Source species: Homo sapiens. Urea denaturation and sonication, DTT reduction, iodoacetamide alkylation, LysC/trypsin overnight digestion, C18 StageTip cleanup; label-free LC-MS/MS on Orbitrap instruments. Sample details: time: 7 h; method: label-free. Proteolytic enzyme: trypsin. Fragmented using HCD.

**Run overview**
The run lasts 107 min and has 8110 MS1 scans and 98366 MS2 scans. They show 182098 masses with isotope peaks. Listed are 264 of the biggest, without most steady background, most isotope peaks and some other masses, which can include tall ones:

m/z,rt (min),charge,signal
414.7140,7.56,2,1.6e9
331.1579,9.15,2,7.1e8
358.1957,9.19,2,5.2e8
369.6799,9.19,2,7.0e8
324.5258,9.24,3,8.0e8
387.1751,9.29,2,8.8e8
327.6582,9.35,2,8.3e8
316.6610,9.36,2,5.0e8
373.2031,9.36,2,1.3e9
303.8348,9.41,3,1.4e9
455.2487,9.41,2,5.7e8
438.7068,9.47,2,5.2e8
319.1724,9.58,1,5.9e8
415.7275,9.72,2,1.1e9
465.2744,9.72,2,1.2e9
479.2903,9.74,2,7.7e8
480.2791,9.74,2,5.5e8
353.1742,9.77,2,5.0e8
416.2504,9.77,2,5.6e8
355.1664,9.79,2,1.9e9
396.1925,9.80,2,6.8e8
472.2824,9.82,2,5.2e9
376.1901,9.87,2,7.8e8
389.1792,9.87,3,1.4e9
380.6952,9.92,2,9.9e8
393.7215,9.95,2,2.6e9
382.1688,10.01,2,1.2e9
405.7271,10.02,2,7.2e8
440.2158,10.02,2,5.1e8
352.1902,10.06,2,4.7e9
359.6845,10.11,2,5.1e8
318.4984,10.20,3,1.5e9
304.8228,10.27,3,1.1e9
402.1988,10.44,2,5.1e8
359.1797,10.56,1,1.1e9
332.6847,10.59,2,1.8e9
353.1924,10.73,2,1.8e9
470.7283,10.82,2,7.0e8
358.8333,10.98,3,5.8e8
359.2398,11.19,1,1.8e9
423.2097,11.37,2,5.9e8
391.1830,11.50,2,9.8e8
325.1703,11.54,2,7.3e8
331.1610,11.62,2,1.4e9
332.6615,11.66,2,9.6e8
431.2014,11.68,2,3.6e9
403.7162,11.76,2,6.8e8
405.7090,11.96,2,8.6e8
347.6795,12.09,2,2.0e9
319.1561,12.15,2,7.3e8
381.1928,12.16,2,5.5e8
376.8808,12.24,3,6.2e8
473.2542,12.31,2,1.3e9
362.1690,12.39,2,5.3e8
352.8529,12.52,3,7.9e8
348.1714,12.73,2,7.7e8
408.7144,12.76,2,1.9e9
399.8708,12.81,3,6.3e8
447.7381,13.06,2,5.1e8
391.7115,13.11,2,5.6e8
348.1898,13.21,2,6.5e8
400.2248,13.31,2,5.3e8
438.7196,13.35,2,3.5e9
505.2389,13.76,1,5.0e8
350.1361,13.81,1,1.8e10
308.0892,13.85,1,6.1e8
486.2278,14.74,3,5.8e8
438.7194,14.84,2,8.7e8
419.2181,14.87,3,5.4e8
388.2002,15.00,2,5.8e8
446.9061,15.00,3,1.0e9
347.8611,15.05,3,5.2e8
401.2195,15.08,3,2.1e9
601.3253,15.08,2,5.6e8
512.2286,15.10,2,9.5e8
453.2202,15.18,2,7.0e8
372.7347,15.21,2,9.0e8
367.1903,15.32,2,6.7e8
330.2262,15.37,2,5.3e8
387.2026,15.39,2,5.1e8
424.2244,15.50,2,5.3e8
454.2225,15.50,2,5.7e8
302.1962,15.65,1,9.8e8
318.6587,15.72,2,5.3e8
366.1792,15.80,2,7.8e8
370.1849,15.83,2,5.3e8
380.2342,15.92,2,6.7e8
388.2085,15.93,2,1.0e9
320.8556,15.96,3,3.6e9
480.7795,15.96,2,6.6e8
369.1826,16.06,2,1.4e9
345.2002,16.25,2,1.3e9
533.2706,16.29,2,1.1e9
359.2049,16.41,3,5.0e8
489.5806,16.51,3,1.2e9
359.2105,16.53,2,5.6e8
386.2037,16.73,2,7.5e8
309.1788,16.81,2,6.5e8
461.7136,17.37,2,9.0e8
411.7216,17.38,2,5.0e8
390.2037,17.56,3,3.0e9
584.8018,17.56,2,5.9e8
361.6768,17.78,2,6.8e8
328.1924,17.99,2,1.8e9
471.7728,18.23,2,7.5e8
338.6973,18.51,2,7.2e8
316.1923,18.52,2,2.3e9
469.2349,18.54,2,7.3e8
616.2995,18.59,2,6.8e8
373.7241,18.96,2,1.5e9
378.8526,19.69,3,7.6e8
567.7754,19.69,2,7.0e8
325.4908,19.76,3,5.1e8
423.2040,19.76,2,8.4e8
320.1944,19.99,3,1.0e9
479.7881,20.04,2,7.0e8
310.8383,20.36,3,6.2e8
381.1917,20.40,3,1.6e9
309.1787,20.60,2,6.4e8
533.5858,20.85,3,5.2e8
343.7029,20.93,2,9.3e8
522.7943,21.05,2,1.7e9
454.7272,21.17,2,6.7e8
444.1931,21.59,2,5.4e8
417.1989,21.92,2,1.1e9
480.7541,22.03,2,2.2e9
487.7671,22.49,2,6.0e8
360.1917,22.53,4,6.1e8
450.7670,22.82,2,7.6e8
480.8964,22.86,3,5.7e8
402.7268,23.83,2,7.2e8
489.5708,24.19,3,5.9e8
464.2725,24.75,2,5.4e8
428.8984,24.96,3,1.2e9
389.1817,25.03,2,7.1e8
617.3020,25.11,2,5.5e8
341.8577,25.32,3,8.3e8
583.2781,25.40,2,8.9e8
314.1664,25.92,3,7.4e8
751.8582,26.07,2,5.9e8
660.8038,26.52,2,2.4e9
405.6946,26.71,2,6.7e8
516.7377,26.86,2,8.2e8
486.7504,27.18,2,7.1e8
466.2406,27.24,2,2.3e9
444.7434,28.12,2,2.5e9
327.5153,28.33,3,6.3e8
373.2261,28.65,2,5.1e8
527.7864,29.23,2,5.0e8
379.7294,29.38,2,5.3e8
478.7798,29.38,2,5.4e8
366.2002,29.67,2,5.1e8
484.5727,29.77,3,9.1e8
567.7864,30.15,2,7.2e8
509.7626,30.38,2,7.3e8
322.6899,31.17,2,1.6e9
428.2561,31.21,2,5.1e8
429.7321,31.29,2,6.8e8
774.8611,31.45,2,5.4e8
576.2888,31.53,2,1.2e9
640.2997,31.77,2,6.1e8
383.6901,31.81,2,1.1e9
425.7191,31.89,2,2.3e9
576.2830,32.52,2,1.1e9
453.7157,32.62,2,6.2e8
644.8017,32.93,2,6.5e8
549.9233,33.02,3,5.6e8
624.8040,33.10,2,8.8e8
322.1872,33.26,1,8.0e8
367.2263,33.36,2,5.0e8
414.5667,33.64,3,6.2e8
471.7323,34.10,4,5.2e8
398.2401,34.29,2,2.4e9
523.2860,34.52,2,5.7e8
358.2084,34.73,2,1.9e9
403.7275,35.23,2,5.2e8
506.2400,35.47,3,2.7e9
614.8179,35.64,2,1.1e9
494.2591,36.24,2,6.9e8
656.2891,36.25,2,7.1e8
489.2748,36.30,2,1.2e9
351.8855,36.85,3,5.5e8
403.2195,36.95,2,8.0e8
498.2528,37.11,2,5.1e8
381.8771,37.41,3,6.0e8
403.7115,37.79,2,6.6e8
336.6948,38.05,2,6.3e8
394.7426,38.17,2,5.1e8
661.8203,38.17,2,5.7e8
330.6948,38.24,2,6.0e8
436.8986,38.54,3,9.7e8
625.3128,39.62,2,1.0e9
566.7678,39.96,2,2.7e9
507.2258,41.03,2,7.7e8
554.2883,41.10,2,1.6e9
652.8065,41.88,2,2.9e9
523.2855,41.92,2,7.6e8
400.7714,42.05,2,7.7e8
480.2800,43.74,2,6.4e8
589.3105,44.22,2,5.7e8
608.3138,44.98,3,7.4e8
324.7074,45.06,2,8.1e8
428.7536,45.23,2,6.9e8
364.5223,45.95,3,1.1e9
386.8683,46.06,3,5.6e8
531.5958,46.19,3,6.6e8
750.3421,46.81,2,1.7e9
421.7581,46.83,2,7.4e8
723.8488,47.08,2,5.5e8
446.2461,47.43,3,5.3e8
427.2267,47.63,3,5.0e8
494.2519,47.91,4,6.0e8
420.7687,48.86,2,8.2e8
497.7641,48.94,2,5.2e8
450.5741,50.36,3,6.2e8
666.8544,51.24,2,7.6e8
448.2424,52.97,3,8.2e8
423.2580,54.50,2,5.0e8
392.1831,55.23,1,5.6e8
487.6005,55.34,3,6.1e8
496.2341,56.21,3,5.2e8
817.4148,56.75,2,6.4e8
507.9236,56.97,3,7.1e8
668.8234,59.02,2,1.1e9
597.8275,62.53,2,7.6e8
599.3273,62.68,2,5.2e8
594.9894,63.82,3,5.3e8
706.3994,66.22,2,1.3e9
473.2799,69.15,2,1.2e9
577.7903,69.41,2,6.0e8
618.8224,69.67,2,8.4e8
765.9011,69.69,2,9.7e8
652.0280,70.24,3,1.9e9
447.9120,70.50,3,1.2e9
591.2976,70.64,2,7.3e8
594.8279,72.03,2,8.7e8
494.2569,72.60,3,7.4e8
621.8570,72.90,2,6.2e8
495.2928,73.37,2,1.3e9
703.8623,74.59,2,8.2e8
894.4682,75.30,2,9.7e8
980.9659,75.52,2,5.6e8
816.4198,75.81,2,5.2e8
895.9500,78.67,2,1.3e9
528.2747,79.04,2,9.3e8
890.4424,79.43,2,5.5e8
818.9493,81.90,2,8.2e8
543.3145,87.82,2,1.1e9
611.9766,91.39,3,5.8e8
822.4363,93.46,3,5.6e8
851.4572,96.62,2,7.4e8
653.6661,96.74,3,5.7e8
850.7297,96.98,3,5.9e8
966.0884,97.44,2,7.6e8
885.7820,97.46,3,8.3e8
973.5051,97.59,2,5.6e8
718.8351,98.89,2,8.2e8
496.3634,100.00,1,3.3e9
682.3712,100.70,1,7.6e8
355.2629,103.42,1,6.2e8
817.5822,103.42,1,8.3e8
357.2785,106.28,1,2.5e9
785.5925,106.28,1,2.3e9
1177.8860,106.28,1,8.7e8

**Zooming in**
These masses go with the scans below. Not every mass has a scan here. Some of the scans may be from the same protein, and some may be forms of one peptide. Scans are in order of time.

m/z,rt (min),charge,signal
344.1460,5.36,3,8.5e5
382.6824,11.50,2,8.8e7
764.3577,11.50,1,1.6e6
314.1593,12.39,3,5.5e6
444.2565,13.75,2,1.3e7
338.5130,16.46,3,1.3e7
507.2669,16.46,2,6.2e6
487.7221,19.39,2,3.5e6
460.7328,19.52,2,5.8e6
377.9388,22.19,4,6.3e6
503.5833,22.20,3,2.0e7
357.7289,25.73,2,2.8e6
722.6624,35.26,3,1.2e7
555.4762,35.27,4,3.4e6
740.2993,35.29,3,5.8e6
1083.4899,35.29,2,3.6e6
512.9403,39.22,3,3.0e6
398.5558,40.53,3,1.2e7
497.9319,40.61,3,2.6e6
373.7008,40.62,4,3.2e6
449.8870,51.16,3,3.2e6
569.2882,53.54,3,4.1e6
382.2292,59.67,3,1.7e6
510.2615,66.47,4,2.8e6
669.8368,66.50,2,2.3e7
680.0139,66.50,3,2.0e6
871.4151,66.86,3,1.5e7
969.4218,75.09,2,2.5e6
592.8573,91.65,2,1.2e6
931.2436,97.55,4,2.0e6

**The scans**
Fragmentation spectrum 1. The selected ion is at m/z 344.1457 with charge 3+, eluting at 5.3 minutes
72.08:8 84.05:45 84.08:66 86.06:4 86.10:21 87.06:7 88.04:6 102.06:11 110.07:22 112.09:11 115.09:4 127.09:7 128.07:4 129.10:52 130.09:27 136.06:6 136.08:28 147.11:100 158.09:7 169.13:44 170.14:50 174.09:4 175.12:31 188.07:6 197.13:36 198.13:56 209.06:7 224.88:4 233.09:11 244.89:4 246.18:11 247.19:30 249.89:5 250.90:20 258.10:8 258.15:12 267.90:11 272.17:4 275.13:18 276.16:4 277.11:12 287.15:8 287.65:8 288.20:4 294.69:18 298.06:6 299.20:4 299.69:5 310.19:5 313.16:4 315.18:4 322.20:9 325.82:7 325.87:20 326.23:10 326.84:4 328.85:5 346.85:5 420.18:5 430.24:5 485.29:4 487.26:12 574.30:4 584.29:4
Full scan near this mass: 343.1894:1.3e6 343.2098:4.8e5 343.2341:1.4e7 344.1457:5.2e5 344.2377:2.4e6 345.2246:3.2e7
Fragment assignments:
y1: 147.11
y2: 276.16
b2: 275.13
b4²⁺: 277.11
y1-H2O: 129.10
y1-NH3: 130.09
y2-H2O: 258.15
b3-H2O: 420.18
imm E-H2O: 84.05
imm K-NH3: 84.08
imm D: 88.04
imm E: 102.06
imm H: 110.07
imm Y: 136.08
Top hit: HHYDSDEK
Chance of being right: 0.99
Competing matches: none in contention

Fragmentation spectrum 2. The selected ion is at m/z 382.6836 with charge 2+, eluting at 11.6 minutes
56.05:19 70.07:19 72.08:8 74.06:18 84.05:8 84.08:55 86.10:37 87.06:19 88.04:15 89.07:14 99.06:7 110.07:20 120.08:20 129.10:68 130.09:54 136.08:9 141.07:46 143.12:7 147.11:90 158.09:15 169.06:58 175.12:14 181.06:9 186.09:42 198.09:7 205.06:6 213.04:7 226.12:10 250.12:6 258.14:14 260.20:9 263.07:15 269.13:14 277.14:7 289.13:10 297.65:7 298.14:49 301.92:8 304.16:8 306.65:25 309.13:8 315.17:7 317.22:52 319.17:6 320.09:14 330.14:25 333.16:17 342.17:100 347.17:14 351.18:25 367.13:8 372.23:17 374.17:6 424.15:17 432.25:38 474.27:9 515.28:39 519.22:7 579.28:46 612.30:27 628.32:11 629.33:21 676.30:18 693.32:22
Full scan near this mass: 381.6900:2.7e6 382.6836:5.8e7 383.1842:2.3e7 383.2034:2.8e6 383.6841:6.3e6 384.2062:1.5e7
Fragment assignments:
y1: 147.11
y2: 260.20
y3: 317.22
y4: 432.25
y5: 579.28
y6: 693.32
y6²⁺: 347.17
b2: 186.09
y1-H2O: 129.10
y1-NH3: 130.09
y5-CH4SO: 515.28
y6-CH4SO: 629.33
y6-NH3: 676.30
y6-CH4SO²⁺: 315.17
b2-NH3: 169.06
b3-CH4SO: 269.13
a2: 158.09
prec-NH3²⁺: 374.17
int M(ox)DG: 320.09
imm K-NH3: 84.08
imm L/I: 86.10
imm N: 87.06
imm D: 88.04
Top hit: ANM(ox)DGLK
Chance of being right: 0.99
Competing matches: none in contention

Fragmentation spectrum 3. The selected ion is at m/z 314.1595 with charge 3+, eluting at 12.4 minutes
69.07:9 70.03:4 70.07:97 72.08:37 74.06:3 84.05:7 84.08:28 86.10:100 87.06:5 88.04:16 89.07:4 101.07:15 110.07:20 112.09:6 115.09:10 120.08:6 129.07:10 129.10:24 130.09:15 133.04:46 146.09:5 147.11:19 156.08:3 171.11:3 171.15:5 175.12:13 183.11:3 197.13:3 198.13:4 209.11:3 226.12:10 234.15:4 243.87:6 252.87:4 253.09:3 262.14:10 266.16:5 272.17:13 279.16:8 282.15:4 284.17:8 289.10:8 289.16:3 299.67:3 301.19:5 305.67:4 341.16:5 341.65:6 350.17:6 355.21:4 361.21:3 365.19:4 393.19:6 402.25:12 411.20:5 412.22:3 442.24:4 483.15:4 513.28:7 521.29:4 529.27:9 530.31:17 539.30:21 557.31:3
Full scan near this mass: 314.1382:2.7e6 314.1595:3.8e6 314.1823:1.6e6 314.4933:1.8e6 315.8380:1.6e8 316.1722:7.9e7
Fragment assignments:
y1: 147.11
y1²⁺: 74.06
y2: 284.17
y3: 355.21
y4: 442.24
y5: 539.30
y6²⁺: 350.17
b2: 171.11
y1-H2O: 129.10
y1-NH3: 130.09
y2-H2O: 266.16
y5-H2O: 521.29
y6-H2O²⁺: 341.16
y6-NH3²⁺: 341.65
int GA-CO: 101.07
int GA: 129.07
int GAC(cam): 289.10
int PSAH: 393.19
imm P: 70.07
imm K-NH3: 84.08
imm L/I: 86.10
imm H: 110.07
imm C(cam): 133.04
Top hit: IGAC(cam)PSAHK
Chance of being right: 0.99
Competing matches: none in contention

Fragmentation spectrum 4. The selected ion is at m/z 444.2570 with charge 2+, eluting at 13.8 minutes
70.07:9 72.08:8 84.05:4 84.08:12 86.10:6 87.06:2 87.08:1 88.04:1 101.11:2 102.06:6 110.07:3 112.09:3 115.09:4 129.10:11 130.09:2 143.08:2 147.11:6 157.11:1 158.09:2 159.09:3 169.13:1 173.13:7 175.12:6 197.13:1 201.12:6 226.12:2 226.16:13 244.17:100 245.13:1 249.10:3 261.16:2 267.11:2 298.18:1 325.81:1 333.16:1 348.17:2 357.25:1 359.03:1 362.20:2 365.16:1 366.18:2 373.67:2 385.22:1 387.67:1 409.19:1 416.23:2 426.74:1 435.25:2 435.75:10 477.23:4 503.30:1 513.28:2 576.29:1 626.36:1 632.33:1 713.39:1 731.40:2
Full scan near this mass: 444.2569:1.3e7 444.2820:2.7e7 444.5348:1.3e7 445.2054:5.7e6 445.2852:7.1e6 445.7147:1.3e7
Fragment assignments:
y1: 175.12
y4: 503.30
y5: 632.33
y6: 731.40
b3: 385.22
b4: 513.28
b5: 626.36
b6: 713.39
y1-H2O: 157.11
y1-NH3: 158.09
y2-NH3: 245.13
prec-H2O²⁺: 435.25
prec-NH3²⁺: 435.75
imm V: 72.08
imm E-H2O: 84.05
imm L/I: 86.10
imm E: 102.06
imm R-NH3: 112.09
Top hit: RVEQLSR
Chance of being right: 0.98
Competing matches: none in contention
Likely co-fragmented peptide: EHVM(ox)NEVDTNK (3+), giving y1 147.11, y2 261.16, b2 267.11, y3 362.20, b3 366.18, y4 477.23, y5 576.29

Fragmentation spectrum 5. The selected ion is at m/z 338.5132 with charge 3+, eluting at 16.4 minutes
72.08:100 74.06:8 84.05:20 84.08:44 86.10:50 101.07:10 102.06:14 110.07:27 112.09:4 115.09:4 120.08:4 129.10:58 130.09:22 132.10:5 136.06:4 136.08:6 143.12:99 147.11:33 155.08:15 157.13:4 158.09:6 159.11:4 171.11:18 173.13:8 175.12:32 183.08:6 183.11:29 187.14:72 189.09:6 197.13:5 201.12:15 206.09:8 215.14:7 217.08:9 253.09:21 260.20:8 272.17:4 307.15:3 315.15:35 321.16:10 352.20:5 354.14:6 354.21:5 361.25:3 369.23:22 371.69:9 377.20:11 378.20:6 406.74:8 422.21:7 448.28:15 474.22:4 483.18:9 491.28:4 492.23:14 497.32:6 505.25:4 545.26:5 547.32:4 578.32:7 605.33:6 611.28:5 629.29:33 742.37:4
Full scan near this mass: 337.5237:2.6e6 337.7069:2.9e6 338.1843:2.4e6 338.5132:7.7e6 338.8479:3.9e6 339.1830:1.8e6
Fragment assignments:
y1: 147.11
y1²⁺: 74.06
y3: 377.20
y4: 492.23
y5: 629.29
y5²⁺: 315.15
y6: 742.37
y6²⁺: 371.69
y7²⁺: 422.21
b2: 171.11
y1-H2O: 129.10
y1-NH3: 130.09
y4-H2O: 474.22
y5-H2O: 611.28
a2: 143.12
int VT-CO: 173.13
int VT-H2O: 183.11
int TI-CO: 187.14
int DT-CO: 189.09
int TI-H2O: 197.13
int VT: 201.12
int TI: 215.14
int DT: 217.08
int HD: 253.09
int TIH: 352.20
int HDT: 354.14
int HDTE: 483.18
imm V: 72.08
imm E-H2O: 84.05
imm K-NH3: 84.08
imm L/I: 86.10
imm E: 102.06
imm H: 110.07
Top hit: AVTIHDTEK
Chance of being right: 0.99
Competing matches: none in contention

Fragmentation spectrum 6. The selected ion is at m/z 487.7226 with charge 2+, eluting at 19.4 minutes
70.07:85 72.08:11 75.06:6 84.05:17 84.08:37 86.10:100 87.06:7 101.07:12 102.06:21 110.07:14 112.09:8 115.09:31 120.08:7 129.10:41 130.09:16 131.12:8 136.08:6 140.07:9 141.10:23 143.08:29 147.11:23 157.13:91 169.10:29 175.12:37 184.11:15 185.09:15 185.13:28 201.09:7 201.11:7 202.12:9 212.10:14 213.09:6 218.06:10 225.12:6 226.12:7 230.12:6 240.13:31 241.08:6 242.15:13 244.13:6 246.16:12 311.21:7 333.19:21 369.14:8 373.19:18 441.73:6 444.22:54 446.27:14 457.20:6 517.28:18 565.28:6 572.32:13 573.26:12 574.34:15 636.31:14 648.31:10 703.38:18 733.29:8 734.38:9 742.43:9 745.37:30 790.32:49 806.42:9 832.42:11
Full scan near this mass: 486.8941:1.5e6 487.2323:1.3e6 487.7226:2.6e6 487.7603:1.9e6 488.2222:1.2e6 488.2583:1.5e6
Fragment assignments:
y1: 175.12
y4: 444.22
y5: 573.26
y6: 733.29
y7: 790.32
b2: 185.13
b3: 242.15
a2: 157.13
imm P: 70.07
imm E-H2O: 84.05
imm L/I: 86.10
imm E: 102.06
imm R-NH3: 112.09
Top hit: ALGC(cam)EPGDR
Chance of being right: 0.98
Competing matches: none in contention

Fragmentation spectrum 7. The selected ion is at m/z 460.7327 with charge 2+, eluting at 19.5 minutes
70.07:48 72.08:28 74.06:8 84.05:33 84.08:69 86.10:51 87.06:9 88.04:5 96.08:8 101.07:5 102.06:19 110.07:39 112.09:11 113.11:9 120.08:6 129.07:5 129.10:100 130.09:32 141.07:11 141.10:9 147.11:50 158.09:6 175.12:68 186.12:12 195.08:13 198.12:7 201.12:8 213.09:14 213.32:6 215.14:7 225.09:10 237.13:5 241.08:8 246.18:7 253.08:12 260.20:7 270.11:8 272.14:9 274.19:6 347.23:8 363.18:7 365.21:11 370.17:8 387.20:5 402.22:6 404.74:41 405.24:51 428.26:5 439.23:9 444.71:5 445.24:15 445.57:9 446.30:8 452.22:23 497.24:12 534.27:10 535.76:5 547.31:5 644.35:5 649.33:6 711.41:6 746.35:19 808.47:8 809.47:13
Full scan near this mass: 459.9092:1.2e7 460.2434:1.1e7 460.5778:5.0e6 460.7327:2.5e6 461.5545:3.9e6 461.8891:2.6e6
Fragment assignments:
y1: 175.12
y3: 387.20
y5: 649.33
b2: 272.14
b4: 534.27
b6: 746.35
y1-NH3: 158.09
y3-NH3: 370.17
prec-NH3²⁺: 452.22
imm P: 70.07
imm V: 72.08
imm D: 88.04
imm R-NH3: 112.09
Top hit: RDYVPDR
Chance of being right: 0.85
Competing matches: none in contention

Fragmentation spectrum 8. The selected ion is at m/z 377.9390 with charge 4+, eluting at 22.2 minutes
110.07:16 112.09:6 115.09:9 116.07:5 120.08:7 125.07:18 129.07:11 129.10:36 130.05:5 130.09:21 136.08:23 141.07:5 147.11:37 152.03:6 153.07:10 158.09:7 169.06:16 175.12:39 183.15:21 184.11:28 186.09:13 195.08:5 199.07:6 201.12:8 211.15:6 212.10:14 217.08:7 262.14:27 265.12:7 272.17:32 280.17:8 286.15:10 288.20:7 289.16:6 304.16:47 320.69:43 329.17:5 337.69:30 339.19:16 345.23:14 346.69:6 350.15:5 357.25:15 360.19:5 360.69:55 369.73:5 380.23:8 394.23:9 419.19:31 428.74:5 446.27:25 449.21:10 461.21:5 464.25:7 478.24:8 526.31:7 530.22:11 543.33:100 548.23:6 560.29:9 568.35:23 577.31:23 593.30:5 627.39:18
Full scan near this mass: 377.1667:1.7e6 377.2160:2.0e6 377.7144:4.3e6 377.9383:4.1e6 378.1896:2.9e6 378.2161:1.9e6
Fragment assignments:
y1: 175.12
y2: 304.16
y3: 419.19
y4: 548.23
b4: 478.24
b5: 577.31
b5²⁺: 289.16
b6²⁺: 337.69
b7²⁺: 394.23
y1-NH3: 158.09
y2-H2O: 286.15
y4-H2O: 530.22
b4-NH3: 461.21
b5-NH3: 560.29
b6-NH3²⁺: 329.17
b8-H2O²⁺: 428.74
int PDH: 350.15
int PDHV: 449.21
imm H: 110.07
imm R-NH3: 112.09
Top hit: KPDHVPISSEDER
Chance of being right: 0.99
Competing matches: none in contention

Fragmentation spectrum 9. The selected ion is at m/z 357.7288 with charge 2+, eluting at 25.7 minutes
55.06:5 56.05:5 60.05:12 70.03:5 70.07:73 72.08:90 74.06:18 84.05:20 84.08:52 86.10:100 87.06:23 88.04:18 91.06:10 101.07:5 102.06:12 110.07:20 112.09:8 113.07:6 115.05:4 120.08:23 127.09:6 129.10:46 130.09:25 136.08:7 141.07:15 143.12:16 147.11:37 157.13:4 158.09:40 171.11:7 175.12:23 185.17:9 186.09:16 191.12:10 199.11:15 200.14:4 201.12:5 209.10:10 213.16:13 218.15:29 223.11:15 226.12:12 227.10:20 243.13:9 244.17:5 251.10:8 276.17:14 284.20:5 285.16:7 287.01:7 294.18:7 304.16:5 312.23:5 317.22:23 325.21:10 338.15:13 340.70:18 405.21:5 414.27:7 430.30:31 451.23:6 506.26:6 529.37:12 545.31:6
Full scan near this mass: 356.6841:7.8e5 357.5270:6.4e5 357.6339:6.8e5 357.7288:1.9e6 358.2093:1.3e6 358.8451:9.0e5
Fragment assignments:
y1: 147.11
y2: 218.15
y3: 317.22
y4: 430.30
y5: 529.37
b2: 186.09
b3: 285.16
y1-H2O: 129.10
y1-NH3: 130.09
y2-H2O: 200.14
y2-NH3: 201.12
a1: 87.06
a2: 158.09
int AVI: 284.20
int VIV: 312.23
imm V: 72.08
imm K-NH3: 84.08
imm L/I: 86.10
Top hit: NAVIVAK
Chance of being right: 0.99
Competing matches: none in contention

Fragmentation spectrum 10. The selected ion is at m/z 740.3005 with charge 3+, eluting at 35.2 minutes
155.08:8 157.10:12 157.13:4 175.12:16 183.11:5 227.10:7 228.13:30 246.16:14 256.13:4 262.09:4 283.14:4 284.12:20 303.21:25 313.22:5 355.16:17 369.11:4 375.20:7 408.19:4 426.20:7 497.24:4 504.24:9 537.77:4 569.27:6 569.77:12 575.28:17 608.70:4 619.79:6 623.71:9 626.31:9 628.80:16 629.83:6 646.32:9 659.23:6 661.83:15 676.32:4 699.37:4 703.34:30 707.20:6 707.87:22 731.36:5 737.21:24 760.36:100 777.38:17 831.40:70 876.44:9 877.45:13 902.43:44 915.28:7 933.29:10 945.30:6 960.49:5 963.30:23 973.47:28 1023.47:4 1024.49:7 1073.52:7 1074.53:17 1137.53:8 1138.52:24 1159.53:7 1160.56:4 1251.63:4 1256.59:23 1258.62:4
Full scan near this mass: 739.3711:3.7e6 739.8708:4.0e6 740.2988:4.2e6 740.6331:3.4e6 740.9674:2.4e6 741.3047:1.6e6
Fragment assignments:
y1: 175.12
y2: 246.16
y3: 375.20
y4: 504.24
y5: 575.28
y6: 646.32
y7: 703.34
y8: 760.36
y9: 831.40
y10: 902.43
y11: 973.47
y13: 1159.53
y14: 1256.59
y14²⁺: 628.80
b2: 155.08
b4: 283.14
b8: 737.21
b10: 963.30
y14-H2O²⁺: 619.79
b10-H2O: 945.30
int PE: 227.10
int EPG: 284.12
int QPE: 355.16
int PGEAA: 426.20
int PGEAAA: 497.24
Top hit: GPGASGEQPEPGEAAAGGAAEEAR with an iron(III) ion in place of three protons (+52.911 Da); the site is not settled
Chance of being right: 0.90
Competing matches: none in contention

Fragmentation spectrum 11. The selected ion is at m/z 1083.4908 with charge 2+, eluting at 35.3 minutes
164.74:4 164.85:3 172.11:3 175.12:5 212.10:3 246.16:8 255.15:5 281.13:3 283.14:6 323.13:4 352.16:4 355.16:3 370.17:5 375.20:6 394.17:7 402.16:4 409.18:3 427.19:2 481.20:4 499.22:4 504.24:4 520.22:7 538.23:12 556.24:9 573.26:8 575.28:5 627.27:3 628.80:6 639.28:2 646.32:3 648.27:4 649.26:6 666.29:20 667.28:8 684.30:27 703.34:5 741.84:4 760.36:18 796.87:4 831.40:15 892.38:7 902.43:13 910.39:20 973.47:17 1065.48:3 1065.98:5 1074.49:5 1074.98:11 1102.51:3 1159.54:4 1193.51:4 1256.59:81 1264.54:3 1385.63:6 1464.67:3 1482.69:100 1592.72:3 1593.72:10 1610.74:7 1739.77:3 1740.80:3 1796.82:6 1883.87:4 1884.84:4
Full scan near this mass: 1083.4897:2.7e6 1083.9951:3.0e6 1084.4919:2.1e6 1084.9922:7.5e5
Compared with scan 10, this peptide measures about 52.91 Da lighter. The peaks in common include scan 10's y7, y8, y9, y10, y11, y13, y14 and y14²⁺. Shifted by that mass: scan 10's b8 to 684.30, b10 to 910.39.
Fragment assignments:
y1: 175.12
y2: 246.16
y3: 375.20
y4: 504.24
y5: 575.28
y6: 646.32
y7: 703.34
y8: 760.36
y9: 831.40
y10: 902.43
y11: 973.47
y12: 1102.51
y13: 1159.54
y14: 1256.59
y14²⁺: 628.80
y15: 1385.63
y16: 1482.69
y16²⁺: 741.84
y17: 1610.74
y18: 1739.77
y19: 1796.82
b3: 212.10
b4: 283.14
b5: 370.17
b6: 427.19
b7: 556.24
b8: 684.30
b10: 910.39
b13: 1193.51
b14: 1264.54
y16-H2O: 1464.67
y17-H2O: 1592.72
y17-NH3: 1593.72
y17-H2O²⁺: 796.87
b5-H2O: 352.16
b6-H2O: 409.18
b7-H2O: 538.23
b8-H2O: 666.29
b10-H2O: 892.38
a4: 255.15
prec-H2O²⁺: 1074.49
prec-NH3²⁺: 1074.98
int EQP: 355.16
int SGEQ: 402.16
int PGASGE: 499.22
Top hit: GPGASGEQPEPGEAAAGGAAEEAR
Chance of being right: 0.99
Competing matches: none in contention

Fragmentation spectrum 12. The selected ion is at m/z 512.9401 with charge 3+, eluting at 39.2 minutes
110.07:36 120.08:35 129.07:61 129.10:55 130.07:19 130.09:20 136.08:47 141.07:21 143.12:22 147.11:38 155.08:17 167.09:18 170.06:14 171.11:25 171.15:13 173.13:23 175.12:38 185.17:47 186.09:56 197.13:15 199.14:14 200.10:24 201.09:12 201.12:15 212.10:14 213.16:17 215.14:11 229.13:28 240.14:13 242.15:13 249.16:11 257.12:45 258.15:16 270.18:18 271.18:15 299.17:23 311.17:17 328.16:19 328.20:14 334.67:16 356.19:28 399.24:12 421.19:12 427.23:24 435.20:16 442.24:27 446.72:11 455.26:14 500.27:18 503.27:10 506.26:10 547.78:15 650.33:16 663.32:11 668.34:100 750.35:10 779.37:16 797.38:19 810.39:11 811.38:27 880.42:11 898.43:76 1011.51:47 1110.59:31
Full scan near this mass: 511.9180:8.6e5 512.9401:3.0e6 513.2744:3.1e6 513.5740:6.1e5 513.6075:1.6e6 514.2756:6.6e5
Fragment assignments:
y1: 147.11
y3: 442.24
y5: 668.34
y5²⁺: 334.67
y6: 797.38
y7: 898.43
y8: 1011.51
y8²⁺: 506.26
y9: 1110.59
b2: 129.07
b3: 186.09
b4: 257.12
b5: 328.16
b6: 427.23
y1-H2O: 129.10
y1-NH3: 130.09
y5-H2O: 650.33
y6-H2O: 779.37
y7-H2O: 880.42
a4: 229.13
a6: 399.24
int AV-CO: 143.12
int AV: 171.11
int VV-CO: 171.15
int VI-CO: 185.17
int IT-H2O: 197.13
int VV: 199.14
int GAA: 200.10
int VI: 213.16
int IT: 215.14
int AAV: 242.15
int AVV: 270.18
int GAAV: 299.17
imm H: 110.07
Top hit: AGGAAVVITEPEH(cam)TK
Chance of being right: 0.75
Competing matches: none in contention

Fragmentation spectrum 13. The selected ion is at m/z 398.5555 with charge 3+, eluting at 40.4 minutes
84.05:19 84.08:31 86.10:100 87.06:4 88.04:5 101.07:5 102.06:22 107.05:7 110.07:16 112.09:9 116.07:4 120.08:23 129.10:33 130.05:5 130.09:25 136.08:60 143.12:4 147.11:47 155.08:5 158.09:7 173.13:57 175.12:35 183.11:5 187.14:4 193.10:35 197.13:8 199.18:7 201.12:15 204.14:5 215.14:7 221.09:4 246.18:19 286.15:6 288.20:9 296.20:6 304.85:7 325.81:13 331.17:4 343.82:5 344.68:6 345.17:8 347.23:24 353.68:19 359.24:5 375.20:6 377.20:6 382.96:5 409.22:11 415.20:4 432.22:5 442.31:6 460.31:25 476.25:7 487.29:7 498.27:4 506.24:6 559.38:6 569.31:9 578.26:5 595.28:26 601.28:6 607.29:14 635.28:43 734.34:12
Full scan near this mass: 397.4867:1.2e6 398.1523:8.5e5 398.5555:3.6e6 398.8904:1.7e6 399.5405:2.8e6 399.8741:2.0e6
Fragment assignments:
y1: 147.11
y2: 246.18
y3: 347.23
y4: 460.31
y5: 559.38
y8²⁺: 487.29
b2: 221.09
b3: 377.20
b4: 506.24
b5: 635.28
b6: 734.34
y1-H2O: 129.10
y1-NH3: 130.09
y4-H2O: 442.31
a2: 193.10
a5: 607.29
int TV-CO: 173.13
int TV-H2O: 183.11
int LT-CO: 187.14
int LT-H2O: 197.13
int TV: 201.12
int LT: 215.14
int RE: 286.15
int REE: 415.20
int YREE: 578.26
imm E-H2O: 84.05
imm K-NH3: 84.08
imm L/I: 86.10
imm E: 102.06
imm R-NH3: 112.09
imm Y: 136.08
Top hit: GYREEVLTVK
Chance of being right: 0.99
Competing matches: none in contention

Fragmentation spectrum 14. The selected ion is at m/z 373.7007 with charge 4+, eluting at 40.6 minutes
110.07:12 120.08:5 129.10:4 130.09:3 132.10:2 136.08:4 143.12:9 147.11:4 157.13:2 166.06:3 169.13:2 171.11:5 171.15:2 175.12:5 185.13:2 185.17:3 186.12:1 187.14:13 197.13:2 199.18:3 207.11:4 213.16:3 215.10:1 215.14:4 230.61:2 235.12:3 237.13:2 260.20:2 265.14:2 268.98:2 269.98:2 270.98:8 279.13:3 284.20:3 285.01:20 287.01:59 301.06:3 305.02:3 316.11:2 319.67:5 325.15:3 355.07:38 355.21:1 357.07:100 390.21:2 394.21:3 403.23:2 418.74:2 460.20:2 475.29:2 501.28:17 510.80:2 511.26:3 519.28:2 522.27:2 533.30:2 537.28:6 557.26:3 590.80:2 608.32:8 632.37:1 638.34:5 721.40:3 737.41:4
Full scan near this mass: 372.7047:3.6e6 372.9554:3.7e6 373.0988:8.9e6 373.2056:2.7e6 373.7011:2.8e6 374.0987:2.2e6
Fragment assignments:
y1: 175.12
y3: 390.21
y4: 537.28
y5: 608.32
y6: 721.40
y10²⁺: 522.27
y11²⁺: 590.80
y11³⁺: 394.21
b2: 215.14
b2-H2O: 197.13
a2: 187.14
a3: 284.20
imm H: 110.07
imm F: 120.08
Top hit: TLPHGAGHLAFSQR
Chance of being right: 0.99
Competing matches: none in contention

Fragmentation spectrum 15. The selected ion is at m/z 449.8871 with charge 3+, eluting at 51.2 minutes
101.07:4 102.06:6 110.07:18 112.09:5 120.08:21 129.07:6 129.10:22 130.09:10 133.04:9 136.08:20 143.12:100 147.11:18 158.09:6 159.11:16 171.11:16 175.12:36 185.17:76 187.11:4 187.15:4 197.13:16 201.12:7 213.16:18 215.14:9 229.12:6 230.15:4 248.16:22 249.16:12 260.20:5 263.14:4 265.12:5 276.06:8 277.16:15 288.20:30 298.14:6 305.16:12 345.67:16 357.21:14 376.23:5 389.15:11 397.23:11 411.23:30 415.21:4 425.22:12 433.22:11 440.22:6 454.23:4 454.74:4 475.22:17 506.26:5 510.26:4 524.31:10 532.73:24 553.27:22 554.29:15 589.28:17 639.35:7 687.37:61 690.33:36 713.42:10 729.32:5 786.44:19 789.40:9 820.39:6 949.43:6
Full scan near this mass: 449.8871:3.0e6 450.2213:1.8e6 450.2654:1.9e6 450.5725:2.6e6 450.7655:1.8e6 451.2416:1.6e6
Fragment assignments:
y1: 175.12
y3: 425.22
y4: 553.27
y5: 690.33
y5²⁺: 345.67
y6: 789.40
y7: 949.43
y7²⁺: 475.22
y8²⁺: 532.73
y9²⁺: 589.28
b2: 171.11
y1-NH3: 158.09
a2: 143.12
int LDC(cam): 389.15
imm Q: 101.07
imm H: 110.07
imm R-NH3: 112.09
imm C(cam): 133.04
imm Y: 136.08
Top hit: GILDC(cam)VHQSYR
Chance of being right: 0.99
Competing matches: none in contention
Likely co-fragmented peptide: IVYLYTK (2+), giving y1 147.11, b2 213.16, y2 248.16, y3 411.23, y4 524.31, y5 687.37, y6 786.44

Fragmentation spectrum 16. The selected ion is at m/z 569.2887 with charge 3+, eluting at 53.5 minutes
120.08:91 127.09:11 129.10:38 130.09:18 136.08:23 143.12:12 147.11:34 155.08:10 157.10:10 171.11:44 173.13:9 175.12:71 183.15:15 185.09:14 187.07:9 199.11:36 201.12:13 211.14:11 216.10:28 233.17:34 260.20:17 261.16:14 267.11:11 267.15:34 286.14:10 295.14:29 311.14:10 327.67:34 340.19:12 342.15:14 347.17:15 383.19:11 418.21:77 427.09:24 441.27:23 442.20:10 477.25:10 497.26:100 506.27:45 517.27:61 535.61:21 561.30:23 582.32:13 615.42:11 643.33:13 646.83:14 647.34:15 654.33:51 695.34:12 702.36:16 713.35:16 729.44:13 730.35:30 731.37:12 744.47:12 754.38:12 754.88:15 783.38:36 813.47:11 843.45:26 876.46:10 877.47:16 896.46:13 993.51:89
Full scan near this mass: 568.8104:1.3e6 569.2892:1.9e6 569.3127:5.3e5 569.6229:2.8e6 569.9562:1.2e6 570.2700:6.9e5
Fragment assignments:
y1: 175.12
y3: 347.17
y4: 418.21
y5: 517.27
y6: 654.33
y6²⁺: 327.67
y7: 783.38
y8: 896.46
y9: 993.51
y9²⁺: 497.26
y11²⁺: 582.32
y12²⁺: 646.83
y14²⁺: 754.38
y15³⁺: 535.61
b2: 199.11
b3: 286.14
b7: 713.35
y7-H2O²⁺: 383.19
y13-NH3²⁺: 702.36
b7-H2O: 695.34
a2: 171.11
int PS-CO: 157.10
int LP-CO: 183.15
int PS: 185.09
int EG: 187.07
int LP: 211.14
int SQ: 216.10
int EH: 267.11
int PLE: 340.19
int PSQE: 442.20
int PLEH: 477.25
y12²⁺ M+1: 647.34
y14²⁺ M+1: 754.88
Top hit: TPSQEGLPLEHVAGDR
Chance of being right: 0.99
Competing matches: none in contention

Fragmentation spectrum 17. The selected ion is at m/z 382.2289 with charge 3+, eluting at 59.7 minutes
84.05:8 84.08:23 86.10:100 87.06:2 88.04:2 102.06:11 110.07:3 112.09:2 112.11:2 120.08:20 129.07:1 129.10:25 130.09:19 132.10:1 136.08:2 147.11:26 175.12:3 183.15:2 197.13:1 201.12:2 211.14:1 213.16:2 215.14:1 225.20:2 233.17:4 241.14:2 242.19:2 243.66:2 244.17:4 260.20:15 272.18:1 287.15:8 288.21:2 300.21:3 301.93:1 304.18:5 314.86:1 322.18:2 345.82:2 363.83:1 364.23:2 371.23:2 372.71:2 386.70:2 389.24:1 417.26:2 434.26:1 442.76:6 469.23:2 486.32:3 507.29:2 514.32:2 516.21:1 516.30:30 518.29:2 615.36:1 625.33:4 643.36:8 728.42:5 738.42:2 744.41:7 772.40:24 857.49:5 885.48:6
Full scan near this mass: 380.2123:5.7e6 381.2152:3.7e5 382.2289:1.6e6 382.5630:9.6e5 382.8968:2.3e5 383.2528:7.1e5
Fragment assignments:
y1: 147.11
y2: 260.20
y3: 389.24
y4: 518.29
y6: 728.42
y7²⁺: 442.76
y8²⁺: 516.30
b3: 417.26
b4: 514.32
b7: 885.48
y1-H2O: 129.10
y1-NH3: 130.09
y2-H2O: 242.19
y3-H2O: 371.23
y7-NH3²⁺: 434.26
y8-H2O²⁺: 507.29
a2: 233.17
a4: 486.32
a7: 857.49
int PI-CO: 183.15
int PI: 211.14
int FR: 304.18
int PIEE: 469.23
imm E-H2O: 84.05
imm K-NH3: 84.08
imm L/I: 86.10
imm E: 102.06
imm R-NH3: 112.09
imm F: 120.08
Top hit: LFRPIEELK
Chance of being right: 0.99
Competing matches: none in contention

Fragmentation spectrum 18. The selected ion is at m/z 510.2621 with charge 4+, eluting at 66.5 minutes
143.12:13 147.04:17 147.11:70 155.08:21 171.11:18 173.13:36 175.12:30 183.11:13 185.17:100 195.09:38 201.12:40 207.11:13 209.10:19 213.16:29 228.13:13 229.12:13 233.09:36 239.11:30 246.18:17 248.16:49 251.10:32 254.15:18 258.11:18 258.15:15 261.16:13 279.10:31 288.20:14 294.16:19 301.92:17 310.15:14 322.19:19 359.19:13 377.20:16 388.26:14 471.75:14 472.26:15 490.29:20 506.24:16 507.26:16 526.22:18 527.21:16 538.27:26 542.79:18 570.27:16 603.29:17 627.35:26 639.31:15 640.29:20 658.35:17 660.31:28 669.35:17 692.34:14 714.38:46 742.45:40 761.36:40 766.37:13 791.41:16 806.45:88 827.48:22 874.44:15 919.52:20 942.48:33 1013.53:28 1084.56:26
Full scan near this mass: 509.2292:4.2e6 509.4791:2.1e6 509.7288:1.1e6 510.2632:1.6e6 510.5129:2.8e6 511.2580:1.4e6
Fragment assignments:
y1: 147.11
y2: 248.16
y3: 377.20
y4: 490.29
y5: 627.35
y6: 714.38
y7: 827.48
y8: 942.48
y8²⁺: 471.75
y9: 1013.53
y9²⁺: 507.26
y10: 1084.56
y10²⁺: 542.79
y13²⁺: 669.35
b2: 279.10
y3-H2O: 359.19
a2: 251.10
int GVA: 228.13
int PGV: 254.15
int AAD: 258.11
int AHT: 310.15
int IAH: 322.19
Top hit: YDIAHTPGVAADLSHIETK
Chance of being right: 0.99
Competing matches: none in contention

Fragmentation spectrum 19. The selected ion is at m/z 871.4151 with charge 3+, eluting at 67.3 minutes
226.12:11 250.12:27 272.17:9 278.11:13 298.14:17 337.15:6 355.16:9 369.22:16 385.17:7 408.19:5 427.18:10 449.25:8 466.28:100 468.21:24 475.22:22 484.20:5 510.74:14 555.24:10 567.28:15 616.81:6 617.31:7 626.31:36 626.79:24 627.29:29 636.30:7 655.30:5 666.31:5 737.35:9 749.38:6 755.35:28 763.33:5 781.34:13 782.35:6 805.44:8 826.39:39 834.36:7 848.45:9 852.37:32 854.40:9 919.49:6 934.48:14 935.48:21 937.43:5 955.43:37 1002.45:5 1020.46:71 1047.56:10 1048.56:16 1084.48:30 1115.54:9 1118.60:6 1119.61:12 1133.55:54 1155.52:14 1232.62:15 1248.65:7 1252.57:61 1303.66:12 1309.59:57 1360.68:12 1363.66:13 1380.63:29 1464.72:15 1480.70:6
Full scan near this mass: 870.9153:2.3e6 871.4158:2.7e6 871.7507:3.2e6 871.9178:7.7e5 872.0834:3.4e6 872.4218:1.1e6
Fragment assignments:
y2: 272.17
y3: 369.22
y4: 466.28
y5: 626.31
y6: 755.35
y7: 826.39
y8: 955.43
y9: 1084.48
y10: 1155.52
y11: 1252.57
y11²⁺: 626.79
y12: 1309.59
y12²⁺: 655.30
y13: 1380.63
b3: 298.14
b4: 385.17
b7: 666.31
b8: 737.35
b9: 852.37
b11: 1020.46
b12: 1133.55
b13: 1232.62
b14: 1303.66
b15: 1360.68
y4-NH3: 449.25
y8-H2O: 937.43
b9-H2O: 834.36
b11-H2O: 1002.45
b12-H2O: 1115.54
int AGP: 226.12
int ADPA: 355.16
int PAEE: 427.18
int PPSAD: 468.21
y11²⁺ M+1: 627.29
Top hit: APESPPSADPALVAGPAEEAEC(cam)PPPR
Chance of being right: 0.98
Competing matches: none in contention

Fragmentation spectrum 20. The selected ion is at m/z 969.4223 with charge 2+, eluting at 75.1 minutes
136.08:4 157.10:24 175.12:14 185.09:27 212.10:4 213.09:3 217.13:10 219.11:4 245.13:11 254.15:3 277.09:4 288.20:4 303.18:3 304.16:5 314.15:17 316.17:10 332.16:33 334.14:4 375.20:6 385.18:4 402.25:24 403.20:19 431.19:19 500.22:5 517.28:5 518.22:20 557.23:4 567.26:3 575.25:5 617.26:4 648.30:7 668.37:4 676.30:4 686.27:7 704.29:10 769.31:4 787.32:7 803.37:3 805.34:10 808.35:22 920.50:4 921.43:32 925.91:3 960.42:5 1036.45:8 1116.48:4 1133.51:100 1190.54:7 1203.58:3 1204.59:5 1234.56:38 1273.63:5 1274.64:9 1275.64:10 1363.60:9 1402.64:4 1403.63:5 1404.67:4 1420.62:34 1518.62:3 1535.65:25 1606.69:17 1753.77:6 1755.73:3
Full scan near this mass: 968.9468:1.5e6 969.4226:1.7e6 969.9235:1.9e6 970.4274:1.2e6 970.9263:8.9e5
Fragment assignments:
y1: 175.12
y2: 288.20
y3: 402.25
y4: 517.28
y6: 808.35
y7: 921.43
y8: 1036.45
y9: 1133.51
y9²⁺: 567.26
y10: 1234.56
y11: 1363.60
y12: 1420.62
y13: 1535.65
y14: 1606.69
y15: 1753.77
y16²⁺: 925.91
b2: 185.09
b3: 332.16
b4: 403.20
b5: 518.22
b6: 575.25
b7: 704.29
b8: 805.34
y9-NH3: 1116.48
y13-NH3: 1518.62
b3-H2O: 314.15
b5-H2O: 500.22
b6-H2O: 557.23
b7-H2O: 686.27
b8-H2O: 787.32
a2: 157.10
a4: 375.20
a7: 676.30
prec-H2O²⁺: 960.42
int PD: 213.09
int PF-CO: 217.13
int FA: 219.11
int PF: 245.13
int PFA: 316.17
int FAD: 334.14
int PFAD: 431.19
int PFADGE: 617.26
Top hit: SPFADGETPDIC(cam)MDNIR
Chance of being right: 0.99
Competing matches: none in contention

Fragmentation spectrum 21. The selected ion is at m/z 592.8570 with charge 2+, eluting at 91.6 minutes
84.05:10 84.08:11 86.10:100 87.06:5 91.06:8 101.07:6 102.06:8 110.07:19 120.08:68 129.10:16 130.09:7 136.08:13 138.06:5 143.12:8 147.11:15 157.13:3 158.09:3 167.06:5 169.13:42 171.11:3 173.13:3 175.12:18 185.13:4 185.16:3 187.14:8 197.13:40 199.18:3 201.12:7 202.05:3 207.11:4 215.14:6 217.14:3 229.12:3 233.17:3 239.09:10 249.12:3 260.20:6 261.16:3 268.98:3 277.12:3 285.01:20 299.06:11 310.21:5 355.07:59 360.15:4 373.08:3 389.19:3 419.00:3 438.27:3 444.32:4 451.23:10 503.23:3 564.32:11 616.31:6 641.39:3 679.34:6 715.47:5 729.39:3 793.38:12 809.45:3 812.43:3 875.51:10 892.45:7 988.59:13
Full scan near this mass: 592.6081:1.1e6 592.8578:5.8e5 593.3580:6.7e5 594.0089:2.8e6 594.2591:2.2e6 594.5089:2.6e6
Fragment assignments:
y1: 147.11
y2: 260.20
y4: 444.32
y7: 715.47
y8: 875.51
y9: 988.59
b2: 197.13
b3: 310.21
b8: 812.43
y1-H2O: 129.10
y1-NH3: 130.09
a2: 169.13
imm K-NH3: 84.08
imm L/I: 86.10
Top hit: PVIC(cam)SLAAIIK
Chance of being right: 0.99
Competing matches: none in contention

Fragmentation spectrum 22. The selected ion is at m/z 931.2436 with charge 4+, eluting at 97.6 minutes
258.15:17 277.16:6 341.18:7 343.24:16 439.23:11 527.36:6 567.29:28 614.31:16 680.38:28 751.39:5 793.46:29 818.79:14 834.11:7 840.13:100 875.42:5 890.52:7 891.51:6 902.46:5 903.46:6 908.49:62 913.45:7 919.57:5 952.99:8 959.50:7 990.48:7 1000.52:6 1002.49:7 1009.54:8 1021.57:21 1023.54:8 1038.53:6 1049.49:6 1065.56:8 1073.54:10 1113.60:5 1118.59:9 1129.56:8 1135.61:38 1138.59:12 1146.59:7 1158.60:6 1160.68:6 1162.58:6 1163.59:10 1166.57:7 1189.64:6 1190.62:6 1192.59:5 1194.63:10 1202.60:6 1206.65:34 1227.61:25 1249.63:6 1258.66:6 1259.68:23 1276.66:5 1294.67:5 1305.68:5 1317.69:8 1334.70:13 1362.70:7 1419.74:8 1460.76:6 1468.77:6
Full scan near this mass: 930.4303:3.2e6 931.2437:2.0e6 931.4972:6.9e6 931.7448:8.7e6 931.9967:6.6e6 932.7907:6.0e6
Fragment assignments:
y3: 439.23
y4: 567.29
y5: 680.38
y6: 793.46
y7: 908.49
y8: 1021.57
y9: 1135.61
y10: 1206.65
y11: 1334.70
y25²⁺: 1468.77
b3: 258.15
b10: 1000.52
b11: 1113.60
b22²⁺: 1194.63
b23²⁺: 1258.66
y9-NH3: 1118.59
y10-NH3: 1189.64
y11-NH3: 1317.69
b21-NH3²⁺: 1129.56
b23-H2O²⁺: 1249.63
Top hit: LSGLTTNVVDIILAHHFGQEELQANLDLIQTYR
Chance of being right: 0.90
Competing matches: none in contention

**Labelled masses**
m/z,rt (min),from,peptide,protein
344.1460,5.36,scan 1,HHYDSDEK,DDX50
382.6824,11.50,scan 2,ANM(ox)DGLK,SRP14
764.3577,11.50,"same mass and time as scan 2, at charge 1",ANM(ox)DGLK,SRP14
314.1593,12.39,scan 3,IGAC(cam)PSAHK,PSAP
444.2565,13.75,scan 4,RVEQLSR,CEBPA
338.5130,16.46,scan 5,AVTIHDTEK,UBA6
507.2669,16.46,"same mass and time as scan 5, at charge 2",AVTIHDTEK,UBA6
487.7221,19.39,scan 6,ALGC(cam)EPGDR,SLC25A29
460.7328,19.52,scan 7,RDYVPDR,YLPM1
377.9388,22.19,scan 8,KPDHVPISSEDER,UBA6
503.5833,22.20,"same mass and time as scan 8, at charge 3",KPDHVPISSEDER,UBA6
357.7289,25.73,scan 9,NAVIVAK,PRPSAP2 (or a close relative)
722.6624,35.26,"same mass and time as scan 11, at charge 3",GPGASGEQPEPGEAAAGGAAEEAR,ACBD3
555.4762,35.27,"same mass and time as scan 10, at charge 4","GPGASGEQPEPGEAAAGGAAEEAR plus an iron(III) ion in place of three protons (+52.911 Da), site not determined",ACBD3
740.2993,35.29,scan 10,"GPGASGEQPEPGEAAAGGAAEEAR, carrying an iron(III) ion in place of three protons (+52.911 Da) at an undetermined site",ACBD3
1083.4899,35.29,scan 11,GPGASGEQPEPGEAAAGGAAEEAR,ACBD3
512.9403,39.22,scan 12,AGGAAVVITEPEH(cam)TK (uncertain),"RCC2, if the peptide is right"
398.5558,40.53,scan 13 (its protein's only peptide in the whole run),GYREEVLTVK,CSF2RA (rests on one peptide)
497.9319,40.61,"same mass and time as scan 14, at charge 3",TLPHGAGHLAFSQR,WDR46
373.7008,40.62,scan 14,TLPHGAGHLAFSQR,WDR46
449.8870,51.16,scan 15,GILDC(cam)VHQSYR,SLC25A29
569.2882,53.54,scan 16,TPSQEGLPLEHVAGDR,TRMT2A
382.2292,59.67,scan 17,LFRPIEELK,SIL1
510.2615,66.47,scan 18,YDIAHTPGVAADLSHIETK,MDH2
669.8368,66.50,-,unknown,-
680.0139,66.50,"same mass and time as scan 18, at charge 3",YDIAHTPGVAADLSHIETK,MDH2
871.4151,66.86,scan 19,APESPPSADPALVAGPAEEAEC(cam)PPPR,POLR2M
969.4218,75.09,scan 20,SPFADGETPDIC(cam)MDNIR,EVI2B
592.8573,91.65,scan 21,PVIC(cam)SLAAIIK,MSH3
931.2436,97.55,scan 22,LSGLTTNVVDIILAHHFGQEELQANLDLIQTYR,NDRG3

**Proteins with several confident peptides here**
- Scans 5 and 8: 2 peptides of Ubiquitin-like modifier-activating enzyme 6 (UBA6, A0AVT1). These scans cover residues 87-95 and 810-822 of its 1052 residues.
- Scans 6 and 15: 2 peptides of Mitochondrial basic amino acids transporter (SLC25A29, Q8N8R3). These scans cover residues 178-186 and 230-240 of its 303 residues.